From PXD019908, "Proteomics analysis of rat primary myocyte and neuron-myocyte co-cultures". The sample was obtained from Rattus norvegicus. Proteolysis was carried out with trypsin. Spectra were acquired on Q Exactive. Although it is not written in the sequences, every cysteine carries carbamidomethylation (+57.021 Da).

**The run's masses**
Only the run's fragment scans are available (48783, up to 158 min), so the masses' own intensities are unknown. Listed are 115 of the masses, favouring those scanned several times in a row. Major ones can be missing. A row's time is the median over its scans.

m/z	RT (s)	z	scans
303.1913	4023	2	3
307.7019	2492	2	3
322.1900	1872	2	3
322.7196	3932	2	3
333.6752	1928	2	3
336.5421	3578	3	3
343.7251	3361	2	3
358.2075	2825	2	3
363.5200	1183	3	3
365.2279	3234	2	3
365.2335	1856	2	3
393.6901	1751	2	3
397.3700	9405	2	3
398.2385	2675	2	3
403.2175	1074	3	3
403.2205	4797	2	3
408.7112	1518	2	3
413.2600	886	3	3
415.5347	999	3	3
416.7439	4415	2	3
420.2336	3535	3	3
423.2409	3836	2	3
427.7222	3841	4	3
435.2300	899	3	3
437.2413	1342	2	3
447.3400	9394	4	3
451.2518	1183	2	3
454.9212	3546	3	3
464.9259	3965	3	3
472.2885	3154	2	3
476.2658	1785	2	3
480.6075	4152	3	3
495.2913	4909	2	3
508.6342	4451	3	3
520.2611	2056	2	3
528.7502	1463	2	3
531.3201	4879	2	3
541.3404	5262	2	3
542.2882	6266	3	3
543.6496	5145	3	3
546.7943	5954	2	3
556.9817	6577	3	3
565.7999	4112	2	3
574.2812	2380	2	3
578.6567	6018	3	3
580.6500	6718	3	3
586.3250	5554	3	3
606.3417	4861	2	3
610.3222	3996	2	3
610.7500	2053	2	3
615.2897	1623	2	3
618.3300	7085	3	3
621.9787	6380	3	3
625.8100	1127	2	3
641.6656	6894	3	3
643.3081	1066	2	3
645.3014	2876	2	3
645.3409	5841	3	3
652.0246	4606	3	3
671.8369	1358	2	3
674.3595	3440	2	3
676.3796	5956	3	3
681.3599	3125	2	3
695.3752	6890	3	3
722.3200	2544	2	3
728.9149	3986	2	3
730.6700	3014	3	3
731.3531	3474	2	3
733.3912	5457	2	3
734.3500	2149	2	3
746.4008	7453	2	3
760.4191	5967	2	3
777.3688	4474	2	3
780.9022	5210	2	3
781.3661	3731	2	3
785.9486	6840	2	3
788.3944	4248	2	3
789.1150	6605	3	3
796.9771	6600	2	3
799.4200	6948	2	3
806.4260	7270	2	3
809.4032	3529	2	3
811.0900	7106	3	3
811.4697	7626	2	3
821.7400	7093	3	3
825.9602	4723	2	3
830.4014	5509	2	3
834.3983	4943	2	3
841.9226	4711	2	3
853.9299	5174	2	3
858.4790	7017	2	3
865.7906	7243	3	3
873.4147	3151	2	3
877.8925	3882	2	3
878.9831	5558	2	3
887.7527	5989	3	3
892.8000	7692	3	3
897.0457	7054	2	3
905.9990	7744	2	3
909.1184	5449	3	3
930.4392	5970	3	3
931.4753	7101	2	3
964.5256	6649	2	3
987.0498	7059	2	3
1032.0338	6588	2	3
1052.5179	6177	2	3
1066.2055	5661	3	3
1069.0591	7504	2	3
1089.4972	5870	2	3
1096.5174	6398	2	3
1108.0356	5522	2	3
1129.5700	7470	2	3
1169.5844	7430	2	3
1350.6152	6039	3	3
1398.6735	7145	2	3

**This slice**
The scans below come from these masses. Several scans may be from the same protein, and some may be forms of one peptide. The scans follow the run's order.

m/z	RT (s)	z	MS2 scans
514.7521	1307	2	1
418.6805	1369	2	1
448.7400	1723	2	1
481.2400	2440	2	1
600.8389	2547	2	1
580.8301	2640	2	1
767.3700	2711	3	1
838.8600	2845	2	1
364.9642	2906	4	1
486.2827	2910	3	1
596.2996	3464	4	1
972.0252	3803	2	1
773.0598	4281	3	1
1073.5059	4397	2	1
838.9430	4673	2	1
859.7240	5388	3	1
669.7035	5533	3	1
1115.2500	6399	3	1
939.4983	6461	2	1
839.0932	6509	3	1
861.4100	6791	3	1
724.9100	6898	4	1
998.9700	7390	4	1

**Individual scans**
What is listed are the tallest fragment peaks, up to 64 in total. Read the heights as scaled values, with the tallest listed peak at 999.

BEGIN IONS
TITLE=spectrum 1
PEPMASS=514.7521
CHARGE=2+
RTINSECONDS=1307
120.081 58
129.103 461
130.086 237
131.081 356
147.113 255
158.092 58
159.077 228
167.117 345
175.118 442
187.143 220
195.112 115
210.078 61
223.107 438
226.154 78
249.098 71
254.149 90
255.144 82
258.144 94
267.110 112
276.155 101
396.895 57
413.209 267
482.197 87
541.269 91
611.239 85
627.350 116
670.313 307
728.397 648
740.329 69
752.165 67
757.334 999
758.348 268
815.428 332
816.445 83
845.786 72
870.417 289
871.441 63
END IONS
Match: GTLSEQHEK
Confidence: 99%
Also possible: none close
Protein: Bicaudal D homolog 2 (Drosophila) (Bicd2, Q496Z1)
Assignments:
y1-H2O 129.103
y1-NH3 130.086
a2 131.081
y1 147.113
b2 159.077
internal-HE-H2O 249.098
b3-H2O 254.149
y2-H2O 258.144
internal-HE 267.110
y2 276.155
y3 413.209
internal-SEQH 482.197
y4 541.269
y5 670.313
y6-NH3 740.329
y6 757.334
y7 870.417

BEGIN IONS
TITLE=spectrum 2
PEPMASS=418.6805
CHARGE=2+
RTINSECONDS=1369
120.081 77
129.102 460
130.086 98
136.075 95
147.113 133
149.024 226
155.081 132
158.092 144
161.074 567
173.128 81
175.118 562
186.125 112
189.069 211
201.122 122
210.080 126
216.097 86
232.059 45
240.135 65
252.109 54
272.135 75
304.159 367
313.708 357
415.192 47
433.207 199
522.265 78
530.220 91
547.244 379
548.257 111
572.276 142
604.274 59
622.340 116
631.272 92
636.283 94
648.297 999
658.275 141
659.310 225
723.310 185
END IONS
Match: GMTNEER
Confidence: 99%
Also possible: none close
Protein: Periostin (Postn, A0A8I6AHK0)
Assignments:
y1-NH3 158.092
a2 161.074
y1 175.118
b2 189.069
internal-TN 216.097
y2 304.159
y3-H2O 415.192
y3 433.207
y4-NH3 530.220
y4 547.244
y5-NH3 631.272
y5 648.297

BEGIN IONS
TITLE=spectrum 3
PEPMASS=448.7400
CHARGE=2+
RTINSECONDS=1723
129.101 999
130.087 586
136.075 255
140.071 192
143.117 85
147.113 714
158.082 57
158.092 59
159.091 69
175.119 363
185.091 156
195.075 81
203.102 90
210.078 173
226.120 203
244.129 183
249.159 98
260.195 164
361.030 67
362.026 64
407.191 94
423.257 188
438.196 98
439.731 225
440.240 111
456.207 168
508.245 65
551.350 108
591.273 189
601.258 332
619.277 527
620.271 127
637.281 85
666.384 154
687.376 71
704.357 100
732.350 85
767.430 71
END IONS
Match: ETDKYIK
Confidence: 99%
Also possible: none close
Protein: Syntaxin-7 (Stx7, O70257)
Assignments:
y1-H2O 129.101
y1-NH3 130.087
imm(Y) 136.075
y1 147.113
a2 203.102
internal-DK 244.129
y2 260.195
internal-DKY 407.191
y3 423.257
precursor-H2O++ 439.731
b4-H2O 456.207
y4 551.350
b5-H2O 619.277
b5 637.281
y5 666.384
b6-H2O 732.350
y6 767.430

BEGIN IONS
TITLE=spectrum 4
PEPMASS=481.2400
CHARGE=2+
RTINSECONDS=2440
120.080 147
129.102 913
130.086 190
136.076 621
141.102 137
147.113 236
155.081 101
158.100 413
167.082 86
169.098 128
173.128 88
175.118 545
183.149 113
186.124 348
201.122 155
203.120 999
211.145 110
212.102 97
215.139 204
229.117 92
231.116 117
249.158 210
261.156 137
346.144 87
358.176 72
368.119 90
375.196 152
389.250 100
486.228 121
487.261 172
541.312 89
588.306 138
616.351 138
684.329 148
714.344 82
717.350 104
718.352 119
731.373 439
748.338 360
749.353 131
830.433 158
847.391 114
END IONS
Match: MVDLQNNK
Confidence: 99%
Also possible: none close
Protein: Asporin (Aspn, A0A1W2Q6A1)
Assignments:
y1-H2O 129.102
y1-NH3 130.086
y1 147.113
a2 203.120
b2 231.116
y2 261.156
b3 346.144
y3-NH3 358.176
y3 375.196
y4-NH3 486.228
y5 616.351
y6-NH3 714.344
y6 731.373
y7 830.433

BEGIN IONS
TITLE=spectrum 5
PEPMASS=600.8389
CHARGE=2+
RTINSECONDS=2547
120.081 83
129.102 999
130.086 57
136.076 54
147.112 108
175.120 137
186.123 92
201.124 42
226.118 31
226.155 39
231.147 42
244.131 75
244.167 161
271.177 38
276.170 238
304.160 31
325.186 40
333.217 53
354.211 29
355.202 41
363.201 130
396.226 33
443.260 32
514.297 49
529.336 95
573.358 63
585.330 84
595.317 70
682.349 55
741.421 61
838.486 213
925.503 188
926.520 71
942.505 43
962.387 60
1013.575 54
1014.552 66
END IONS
Match: FKSPGVAAAQPK
Confidence: 99%
Also possible: none close
Protein: Electrogenic aspartate/glutamate antiporter SLC25A12, mitochondrial (Slc25a12, F1LX07)
Assignments:
imm(F) 120.081
y1-H2O 129.102
y1-NH3 130.086
y1 147.112
y2-H2O 226.155
y2 244.167
b2 276.170
internal-PGVA 325.186
y3-H2O 354.211
b3 363.201
internal-PGVAA 396.226
y4 443.260
y5 514.297
y6 585.330
y8 741.421
y9 838.486
y10 925.503

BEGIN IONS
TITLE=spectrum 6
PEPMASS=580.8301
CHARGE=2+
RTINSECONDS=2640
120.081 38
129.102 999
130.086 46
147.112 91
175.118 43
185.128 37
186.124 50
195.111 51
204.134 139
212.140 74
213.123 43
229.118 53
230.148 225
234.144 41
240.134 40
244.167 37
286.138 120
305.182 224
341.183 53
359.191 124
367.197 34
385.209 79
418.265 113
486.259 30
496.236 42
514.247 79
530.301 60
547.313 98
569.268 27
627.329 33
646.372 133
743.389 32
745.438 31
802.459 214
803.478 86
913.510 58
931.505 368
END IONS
Match: TKEGVVEITGK
Confidence: 99%
Also possible: none close
Protein: Heat shock protein beta-1 (Hspb1, P42930)
Assignments:
y1-H2O 129.102
y1-NH3 130.086
y1 147.112
y2-H2O 186.124
y2 204.134
b2-H2O 212.140
b2-NH3 213.123
internal-VE 229.118
b2 230.148
internal-EGV 286.138
y3 305.182
b3-H2O 341.183
b3 359.191
internal-EGVV 385.209
y4 418.265
y10++ 530.301
y5 547.313
y6 646.372
b7 743.389
y7 745.438
y8 802.459
y9-H2O 913.510
y9 931.505

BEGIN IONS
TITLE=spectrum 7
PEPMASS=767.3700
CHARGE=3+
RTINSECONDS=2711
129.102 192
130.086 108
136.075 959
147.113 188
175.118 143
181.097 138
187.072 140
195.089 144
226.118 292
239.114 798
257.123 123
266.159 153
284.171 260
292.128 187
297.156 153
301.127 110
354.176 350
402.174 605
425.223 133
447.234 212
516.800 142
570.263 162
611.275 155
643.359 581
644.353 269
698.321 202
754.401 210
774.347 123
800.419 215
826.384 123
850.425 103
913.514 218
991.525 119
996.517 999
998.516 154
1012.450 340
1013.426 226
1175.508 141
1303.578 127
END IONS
Match: unidentified

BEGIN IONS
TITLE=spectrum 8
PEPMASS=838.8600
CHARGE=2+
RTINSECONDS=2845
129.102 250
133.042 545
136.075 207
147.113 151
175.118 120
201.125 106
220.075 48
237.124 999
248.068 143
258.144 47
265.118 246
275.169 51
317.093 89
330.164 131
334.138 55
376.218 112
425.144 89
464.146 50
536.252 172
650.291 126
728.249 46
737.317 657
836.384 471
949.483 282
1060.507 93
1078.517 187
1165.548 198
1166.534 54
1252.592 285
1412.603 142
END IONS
Match: TYCSSELVSNCTQK
Confidence: 99%
Also possible: none close
Protein: Sialomucin core protein 24 (Cd164, Q9QX82)
Assignments:
y1-H2O 129.102
imm(C(cam)) 133.042
imm(Y) 136.075
y1 147.113
internal-CS-CO 220.075
a2 237.124
internal-CS 248.068
y2-NH3 258.144
b2 265.118
y2 275.169
internal-SEL 330.164
y3 376.218
b3 425.144
internal-CSSE 464.146
y4 536.252
y5 650.291
b6 728.249
y6 737.317
y7 836.384
y8 949.483
y9-H2O 1060.507
y9 1078.517
y10 1165.548
y11 1252.592
y12 1412.603

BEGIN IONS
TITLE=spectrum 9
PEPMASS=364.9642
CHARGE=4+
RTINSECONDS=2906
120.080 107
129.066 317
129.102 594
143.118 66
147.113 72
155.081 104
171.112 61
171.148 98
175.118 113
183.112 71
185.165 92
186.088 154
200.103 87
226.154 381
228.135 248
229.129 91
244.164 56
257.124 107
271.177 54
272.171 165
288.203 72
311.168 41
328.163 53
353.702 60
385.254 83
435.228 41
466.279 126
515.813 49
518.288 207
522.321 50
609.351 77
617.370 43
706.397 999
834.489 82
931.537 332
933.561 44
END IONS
Match: AGAGAVVPKPSHLPR
Confidence: 99%
Also possible: none close
Protein: NADH dehydrogenase [ubiquinone] iron-sulfur protein 7, mitochondrial (Ndufs7, A6K8N6)
Assignments:
b2 129.066
internal-AV-CO 143.118
internal-AV 171.112
y1 175.118
internal-GAG 186.088
b3 200.103
internal-PK 226.154
internal-GAV 228.135
a4 229.129
b4 257.124
y2 272.171
b5 328.163
y6++ 353.702
y3 385.254
y8++ 466.279
y9++ 515.813
y4 522.321
y5 609.351
y6 706.397
y7 834.489
y8 931.537

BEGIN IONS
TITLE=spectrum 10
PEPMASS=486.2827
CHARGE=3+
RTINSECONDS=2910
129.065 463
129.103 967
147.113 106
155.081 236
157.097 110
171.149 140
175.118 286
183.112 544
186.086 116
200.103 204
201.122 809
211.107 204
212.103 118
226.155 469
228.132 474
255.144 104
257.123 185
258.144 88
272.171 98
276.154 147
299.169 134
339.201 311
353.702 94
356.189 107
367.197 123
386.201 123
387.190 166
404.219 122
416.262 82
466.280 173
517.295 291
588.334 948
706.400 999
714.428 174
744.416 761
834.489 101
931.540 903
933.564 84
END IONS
Same neutral mass as scan 9, in a different charge state and at about the same time. The peaks in common include that scan's b4, y1, y2, y6, y6++, y7, y8 and y8++.
Match: AGAGAVVPKPSHLPR
Confidence: 99%
Also possible: none close
Protein: NADH dehydrogenase [ubiquinone] iron-sulfur protein 7, mitochondrial (Ndufs7, A6K8N6)
Assignments:
b2 129.065
y1 175.118
internal-GAG 186.086
b3 200.103
internal-GAV 228.132
y2-NH3 255.144
b4 257.123
y2 272.171
internal-AGAV 299.169
y6++ 353.702
y8++ 466.280
y6 706.400
y7 834.489
y8 931.540

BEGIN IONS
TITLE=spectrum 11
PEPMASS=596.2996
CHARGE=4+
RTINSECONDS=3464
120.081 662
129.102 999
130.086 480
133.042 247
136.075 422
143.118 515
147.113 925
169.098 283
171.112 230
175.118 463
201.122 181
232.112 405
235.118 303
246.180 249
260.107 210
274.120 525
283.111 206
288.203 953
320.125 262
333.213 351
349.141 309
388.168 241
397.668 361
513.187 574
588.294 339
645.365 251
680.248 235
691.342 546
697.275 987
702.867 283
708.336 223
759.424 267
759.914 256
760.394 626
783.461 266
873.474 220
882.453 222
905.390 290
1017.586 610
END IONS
Match: SPHCTNPALCVQPHHITVSVK
Confidence: 90%
Also possible: none close
Protein: Nuclear factor 1 (Nfib, A0ABK0M4W7)
Assignments:
y1-H2O 129.102
y1-NH3 130.086
imm(C(cam)) 133.042
y1 147.113
y2 246.180
b5-H2O++ 283.111
y3 333.213
b6++ 349.141
internal-CVQ 388.168
b7++ 397.668
internal-HCTN 513.187
b6-NH3 680.248
b6 697.275
y12++ 702.867
y13++ 759.424
y7 783.461
y9 1017.586

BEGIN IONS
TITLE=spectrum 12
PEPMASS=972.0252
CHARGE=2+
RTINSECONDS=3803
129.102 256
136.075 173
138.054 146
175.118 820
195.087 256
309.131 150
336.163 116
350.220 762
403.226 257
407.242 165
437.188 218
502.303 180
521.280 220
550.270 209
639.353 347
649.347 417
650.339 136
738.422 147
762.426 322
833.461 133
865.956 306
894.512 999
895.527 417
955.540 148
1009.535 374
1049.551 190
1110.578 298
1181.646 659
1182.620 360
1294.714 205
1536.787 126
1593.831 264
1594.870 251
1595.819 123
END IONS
Match: VIHGNQIATN(+0.98)GVVHVIDR
Confidence: 99%
Also possible: none close
Protein: Periostin (Postn, A0A8I6AHK0)
Assignments:
y1 175.118
internal-HG 195.087
internal-HGN 309.131
b3 350.220
y3 403.226
b4 407.242
internal-HGNQ 437.188
y4 502.303
b5 521.280
y5 639.353
b6 649.347
y6 738.422
b7 762.426
b8 833.461
y16++ 865.956
y8 894.512
y9 1009.535
b10 1049.551
y10 1110.578
y11 1181.646
y12 1294.714
y14 1536.787
y15 1593.831

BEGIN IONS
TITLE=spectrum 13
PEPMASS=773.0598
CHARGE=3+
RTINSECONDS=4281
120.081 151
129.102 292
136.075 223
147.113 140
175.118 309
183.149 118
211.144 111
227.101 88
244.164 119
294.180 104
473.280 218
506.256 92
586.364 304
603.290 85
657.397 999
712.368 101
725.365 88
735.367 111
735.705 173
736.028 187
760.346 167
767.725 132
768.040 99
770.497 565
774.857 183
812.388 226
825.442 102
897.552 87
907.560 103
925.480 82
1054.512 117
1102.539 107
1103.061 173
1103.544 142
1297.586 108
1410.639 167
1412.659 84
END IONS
Match: unknown

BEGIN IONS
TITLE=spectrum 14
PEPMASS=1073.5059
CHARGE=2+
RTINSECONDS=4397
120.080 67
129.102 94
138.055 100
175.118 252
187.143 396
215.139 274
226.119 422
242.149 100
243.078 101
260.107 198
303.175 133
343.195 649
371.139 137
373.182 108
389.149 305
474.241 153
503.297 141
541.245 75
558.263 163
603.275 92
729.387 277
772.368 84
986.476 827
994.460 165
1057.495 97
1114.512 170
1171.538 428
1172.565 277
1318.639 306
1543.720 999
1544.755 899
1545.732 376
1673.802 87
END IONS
Match: TIQMEPQFGGAPCPETVQR
Confidence: 99%
Also possible: none close
Protein: Spondin-1 (Spon1, P35446)
Assignments:
imm(F) 120.080
y1 175.118
a2 187.143
b2 215.139
internal-PQ 226.119
internal-IQ 242.149
internal-QM 260.107
y2 303.175
b3 343.195
internal-QME-H2O 371.139
internal-QME 389.149
b4 474.241
y4 503.297
internal-PQFGGA 558.263
b5 603.275
y6 729.387
y14++ 772.368
y8 986.476
y9 1057.495
y10 1114.512
y11 1171.538
y12 1318.639
y14 1543.720

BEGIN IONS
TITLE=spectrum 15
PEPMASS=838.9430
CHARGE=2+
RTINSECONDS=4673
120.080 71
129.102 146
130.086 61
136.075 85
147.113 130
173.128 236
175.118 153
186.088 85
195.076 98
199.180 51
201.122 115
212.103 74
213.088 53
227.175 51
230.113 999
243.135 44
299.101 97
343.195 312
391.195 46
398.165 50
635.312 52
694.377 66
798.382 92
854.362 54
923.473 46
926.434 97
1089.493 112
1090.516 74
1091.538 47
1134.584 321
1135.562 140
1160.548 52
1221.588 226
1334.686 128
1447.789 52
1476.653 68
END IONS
Match: TQILSPNTQGELTFK
Confidence: 99%
Also possible: none close
Protein: N-acetylgalactosamine kinase (Galk2, Q5XIG6)
Assignments:
imm(F) 120.080
y1-H2O 129.102
y1-NH3 130.086
y1 147.113
internal-LS-CO 173.128
internal-QG 186.088
internal-IL-CO 199.180
internal-LS 201.122
b2-H2O 212.103
b2-NH3 213.088
internal-IL 227.175
b2 230.113
internal-EL 243.135
b3 343.195
y6 694.377
y8 923.473
y10 1134.584
y11 1221.588
y12 1334.686
y13 1447.789

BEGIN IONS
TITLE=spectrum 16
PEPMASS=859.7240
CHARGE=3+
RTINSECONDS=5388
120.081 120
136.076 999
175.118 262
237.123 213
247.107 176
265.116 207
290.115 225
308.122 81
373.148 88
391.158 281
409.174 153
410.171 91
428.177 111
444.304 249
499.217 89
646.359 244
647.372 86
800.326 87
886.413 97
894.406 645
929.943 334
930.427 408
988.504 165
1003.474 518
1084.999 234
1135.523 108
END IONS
Match: GSYTYFAPSNEAWDNLDSDIRR
Confidence: 90%
Also possible: none close
Protein: Periostin (Postn, A0A8I6AHK0)
Assignments:
imm(F) 120.081
imm(Y) 136.076
y1 175.118
internal-YT-CO 237.123
internal-YT-H2O 247.107
internal-YT 265.116
b3-H2O 290.115
b3 308.122
internal-AWD 373.148
b4-H2O 391.158
b4 409.174
internal-YTY-H2O 410.171
internal-YTY 428.177
y3 444.304
y5 646.359
y15++ 894.406
y16++ 929.943
y8 988.504
y17++ 1003.474
y18++ 1084.999
y19++ 1135.523

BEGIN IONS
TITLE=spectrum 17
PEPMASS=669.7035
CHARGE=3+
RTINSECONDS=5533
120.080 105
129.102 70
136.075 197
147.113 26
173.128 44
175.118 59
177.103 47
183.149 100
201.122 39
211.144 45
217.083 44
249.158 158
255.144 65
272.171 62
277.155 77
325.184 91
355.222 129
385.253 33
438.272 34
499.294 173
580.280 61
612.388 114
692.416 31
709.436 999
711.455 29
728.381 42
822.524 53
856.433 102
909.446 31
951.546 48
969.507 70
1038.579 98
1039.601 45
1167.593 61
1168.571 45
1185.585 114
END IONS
Match: LYLSHNQLSEIPLNLPR
Confidence: 99%
Also possible: none close
Protein: Asporin (Aspn, A0A1W2Q6A1)
Assignments:
imm(Y) 136.075
internal-LS-CO 173.128
y1 175.118
internal-IP-CO 183.149
internal-LS 201.122
internal-IP 211.144
internal-SE 217.083
a2 249.158
y2-NH3 255.144
y2 272.171
b2 277.155
internal-PLN 325.184
y6++ 355.222
y3 385.253
internal-IPLN 438.272
y4 499.294
y5 612.388
y6-NH3 692.416
y6 709.436
b6 728.381
y7 822.524
b7 856.433
y8 951.546
b8 969.507
y9 1038.579
b10-H2O 1167.593
b10-NH3 1168.571
b10 1185.585

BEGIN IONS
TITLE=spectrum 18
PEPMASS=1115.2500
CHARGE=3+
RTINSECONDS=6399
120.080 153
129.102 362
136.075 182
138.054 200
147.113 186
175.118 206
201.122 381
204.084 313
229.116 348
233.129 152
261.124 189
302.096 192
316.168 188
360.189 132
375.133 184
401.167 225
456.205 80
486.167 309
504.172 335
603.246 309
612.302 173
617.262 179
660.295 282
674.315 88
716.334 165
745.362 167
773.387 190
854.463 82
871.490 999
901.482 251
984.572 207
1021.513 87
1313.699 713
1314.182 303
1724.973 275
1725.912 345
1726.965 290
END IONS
Match: no reliable match

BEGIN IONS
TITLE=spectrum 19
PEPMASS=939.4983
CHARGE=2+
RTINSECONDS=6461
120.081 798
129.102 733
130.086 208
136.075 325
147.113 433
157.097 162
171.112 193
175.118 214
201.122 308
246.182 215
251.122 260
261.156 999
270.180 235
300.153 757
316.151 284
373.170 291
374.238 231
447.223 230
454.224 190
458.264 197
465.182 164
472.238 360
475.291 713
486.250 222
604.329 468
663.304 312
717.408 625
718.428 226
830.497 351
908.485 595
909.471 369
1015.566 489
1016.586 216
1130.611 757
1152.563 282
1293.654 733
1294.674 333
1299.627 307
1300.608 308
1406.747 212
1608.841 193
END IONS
Match: VGLSDLYN(+0.98)GQILETIGGK
Confidence: 99%
Also possible: none close
Protein: Periostin (Postn, A0A8I6AHK0)
Assignments:
a2 129.102
y1-NH3 130.086
imm(Y) 136.075
y1 147.113
b2 157.097
internal-GL 171.112
internal-LS 201.122
y3 261.156
b3 270.180
internal-LSD 316.151
internal-GLSD 373.170
y4 374.238
b5-H2O 454.224
y5-NH3 458.264
b5 472.238
y5 475.291
y6 604.329
y7 717.408
y8 830.497
y10 1015.566
y11 1130.611
y12 1293.654
y13 1406.747
y15 1608.841

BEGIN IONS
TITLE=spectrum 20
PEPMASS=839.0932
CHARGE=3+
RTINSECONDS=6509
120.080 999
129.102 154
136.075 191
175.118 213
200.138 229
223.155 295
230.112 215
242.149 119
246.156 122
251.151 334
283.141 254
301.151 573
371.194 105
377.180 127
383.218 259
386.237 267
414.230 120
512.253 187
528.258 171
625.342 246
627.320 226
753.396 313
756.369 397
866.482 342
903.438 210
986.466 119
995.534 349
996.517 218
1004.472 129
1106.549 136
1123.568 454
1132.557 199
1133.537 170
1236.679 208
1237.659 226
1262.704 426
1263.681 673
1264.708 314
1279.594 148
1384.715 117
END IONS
Match: HLNYVEFTQFLQELQLEHAR
Confidence: 99%
Also possible: none close
Protein: Electrogenic aspartate/glutamate antiporter SLC25A12, mitochondrial (Slc25a12, F1LX07)
Assignments:
imm(F) 120.080
imm(Y) 136.075
y1 175.118
a2 223.155
internal-TQ 230.112
internal-LQ 242.149
y2 246.156
b2 251.151
internal-LQE 371.194
internal-NYV 377.180
y3 383.218
y4 512.253
b4 528.258
y5 625.342
b5 627.320
y6 753.396
b6 756.369
y7 866.482
b7 903.438
b8-H2O 986.466
y8 995.534
b8 1004.472
y9-NH3 1106.549
y9 1123.568
b9 1132.557
y10 1236.679
b10 1279.594

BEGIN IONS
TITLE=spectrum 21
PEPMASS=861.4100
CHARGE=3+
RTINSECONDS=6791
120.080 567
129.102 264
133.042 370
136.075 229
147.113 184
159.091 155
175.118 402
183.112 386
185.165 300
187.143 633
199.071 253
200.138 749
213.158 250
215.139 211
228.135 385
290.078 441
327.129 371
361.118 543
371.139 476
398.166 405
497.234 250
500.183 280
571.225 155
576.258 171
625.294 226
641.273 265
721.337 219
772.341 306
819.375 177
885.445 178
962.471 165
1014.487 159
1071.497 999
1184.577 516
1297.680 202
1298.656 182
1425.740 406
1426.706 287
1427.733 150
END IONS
Match: QVCEAAPDNAVQLLGELMNQSHR isolated at M+2
Confidence: 45%
Also possible: QVCEAAPDN(+0.98)AVQLLGELMNQSHR isolated at M+1, 40%; something else, 15%
The extra dalton could be deamidation or an isotope peak.
Protein: N-acetylgalactosamine kinase (Galk2, Q5XIG6)
Assignments, taking the likeliest candidate:
imm(C(cam)) 133.042
y1 175.118
a2 200.138
b2 228.135
internal-PDN 327.129
internal-CEA 361.118
b3-NH3 371.139
internal-APDN 398.166
internal-PDNAV 497.234
b4-NH3 500.183
b5-NH3 571.225
internal-PDNAVQ 625.294
b6-H2O 641.273
y6 772.341
y7 885.445
y8 1014.487
y9 1071.497
y10 1184.577
y11 1297.680
y12 1425.740

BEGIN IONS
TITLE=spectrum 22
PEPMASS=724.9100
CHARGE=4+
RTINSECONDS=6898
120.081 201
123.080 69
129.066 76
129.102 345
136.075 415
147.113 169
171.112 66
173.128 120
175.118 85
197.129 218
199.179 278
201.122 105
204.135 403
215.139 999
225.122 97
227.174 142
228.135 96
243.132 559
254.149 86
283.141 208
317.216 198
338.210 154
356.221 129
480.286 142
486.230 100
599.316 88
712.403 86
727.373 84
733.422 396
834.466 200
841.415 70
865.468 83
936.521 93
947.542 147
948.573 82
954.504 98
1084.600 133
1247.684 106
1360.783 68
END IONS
Match: EILIGDKNALQNIILYHLTPGVYIGK isolated at M+1
Confidence: 45%
Also possible: EILIGDKNALQN(+0.98)IILYHLTPGVYIGK, 30%; EILIGDKN(+0.98)ALQNIILYHLTPGVYIGK, 10%; EILIGDKNALQ(+0.98)NIILYHLTPGVYIGK, 5%
The extra dalton could be deamidation or an isotope peak.
Protein: Periostin (Postn, A0A8I6AHK0)
Assignments, taking the likeliest candidate:
y1-H2O 129.102
imm(Y) 136.075
y1 147.113
internal-IG 171.112
internal-IL-CO 199.179
y2 204.135
a2 215.139
b2-H2O 225.122
internal-IL 227.174
internal-NI 228.135
b2 243.132
internal-PGV 254.149
y3 317.216
b3-H2O 338.210
b3 356.221
y4 480.286
y7 733.422
y8 834.466
b8-H2O 865.468
b9-H2O 936.521
y9 947.542
y10 1084.600
y11 1247.684
y12 1360.783

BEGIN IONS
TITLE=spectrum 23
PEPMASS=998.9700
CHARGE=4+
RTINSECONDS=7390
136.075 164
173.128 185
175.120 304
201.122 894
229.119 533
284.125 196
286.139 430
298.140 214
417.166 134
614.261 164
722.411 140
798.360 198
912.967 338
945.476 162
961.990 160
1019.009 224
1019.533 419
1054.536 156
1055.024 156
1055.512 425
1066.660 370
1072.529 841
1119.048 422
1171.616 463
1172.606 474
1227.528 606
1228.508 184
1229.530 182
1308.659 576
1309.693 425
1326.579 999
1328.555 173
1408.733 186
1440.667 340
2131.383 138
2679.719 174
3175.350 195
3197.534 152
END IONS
Match: DLGMMIHEQGDVIDSIEANVESAEVHVQQANQQLSR isolated at M+2
Confidence: 85%
Also possible: something else, 15%
Protein: Syntaxin-7 (Stx7, O70257)
Assignments:
y1 175.120
a2 201.122
b2 229.119
b3 286.139
b11++ 614.261
b7 798.360
y17++ 961.990
y18++ 1019.009
y19++ 1054.536
y9-NH3 1055.512
y9 1072.529
y20++ 1119.048
y10 1171.616
b11 1227.528
y11 1308.659
b12 1326.579

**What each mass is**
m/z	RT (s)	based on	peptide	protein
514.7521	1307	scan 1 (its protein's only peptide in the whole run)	GTLSEQHEK	Bicd2 (rests on one peptide)
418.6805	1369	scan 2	GMTNEER	Postn
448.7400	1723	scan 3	ETDKYIK	Stx7
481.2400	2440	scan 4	MVDLQNNK	Aspn
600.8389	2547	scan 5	FKSPGVAAAQPK	Slc25a12
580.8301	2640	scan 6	TKEGVVEITGK	Hspb1
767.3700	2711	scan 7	unlabelled	-
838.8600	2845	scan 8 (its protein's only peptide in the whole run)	TYCSSELVSNCTQK	Cd164 (rests on one peptide)
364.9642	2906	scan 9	AGAGAVVPKPSHLPR	Ndufs7
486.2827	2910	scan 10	AGAGAVVPKPSHLPR	Ndufs7
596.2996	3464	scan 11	SPHCTNPALCVQPHHITVSVK	Nfib
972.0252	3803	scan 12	VIHGNQIATN(+0.98)GVVHVIDR	Postn
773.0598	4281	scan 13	unlabelled	-
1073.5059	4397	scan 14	TIQMEPQFGGAPCPETVQR	Spon1
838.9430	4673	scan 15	TQILSPNTQGELTFK	Galk2
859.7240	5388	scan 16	GSYTYFAPSNEAWDNLDSDIRR	Postn
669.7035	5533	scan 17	LYLSHNQLSEIPLNLPR	Aspn
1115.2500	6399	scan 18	unlabelled	-
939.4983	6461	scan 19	VGLSDLYN(+0.98)GQILETIGGK	Postn
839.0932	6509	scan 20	HLNYVEFTQFLQELQLEHAR	Slc25a12
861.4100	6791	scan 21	QVCEAAPDNAVQLLGELMNQSHR isolated at M+2 (uncertain)	Galk2
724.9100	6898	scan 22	EILIGDKNALQNIILYHLTPGVYIGK isolated at M+1 (uncertain)	Postn
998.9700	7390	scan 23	DLGMMIHEQGDVIDSIEANVESAEVHVQQANQQLSR isolated at M+2	Stx7

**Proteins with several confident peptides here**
- Scans 2, 12, 16, 19 and 22: 5 peptides of Periostin (Postn, A0A8I6AHK0). These scans cover residues 132-153, 213-230, 440-457 and 545-577 of its 838 residues.
- Scans 3 and 23: 2 peptides of Syntaxin-7 (Stx7, O70257). These scans cover residues 65-71 and 191-226 of its 261 residues.
- Scans 4 and 17: 2 peptides of Asporin (Aspn, A0A1W2Q6A1). These scans cover residues 111-118 and 160-176 of its 385 residues.
- Scans 5 and 20: 2 peptides of Electrogenic aspartate/glutamate antiporter SLC25A12, mitochondrial (Slc25a12, F1LX07). These scans cover residues 144-163 and 659-670 of its 676 residues.
- Scans 15 and 21: 2 peptides of N-acetylgalactosamine kinase (Galk2, Q5XIG6). These scans cover residues 313-327 and 347-369 of its 458 residues.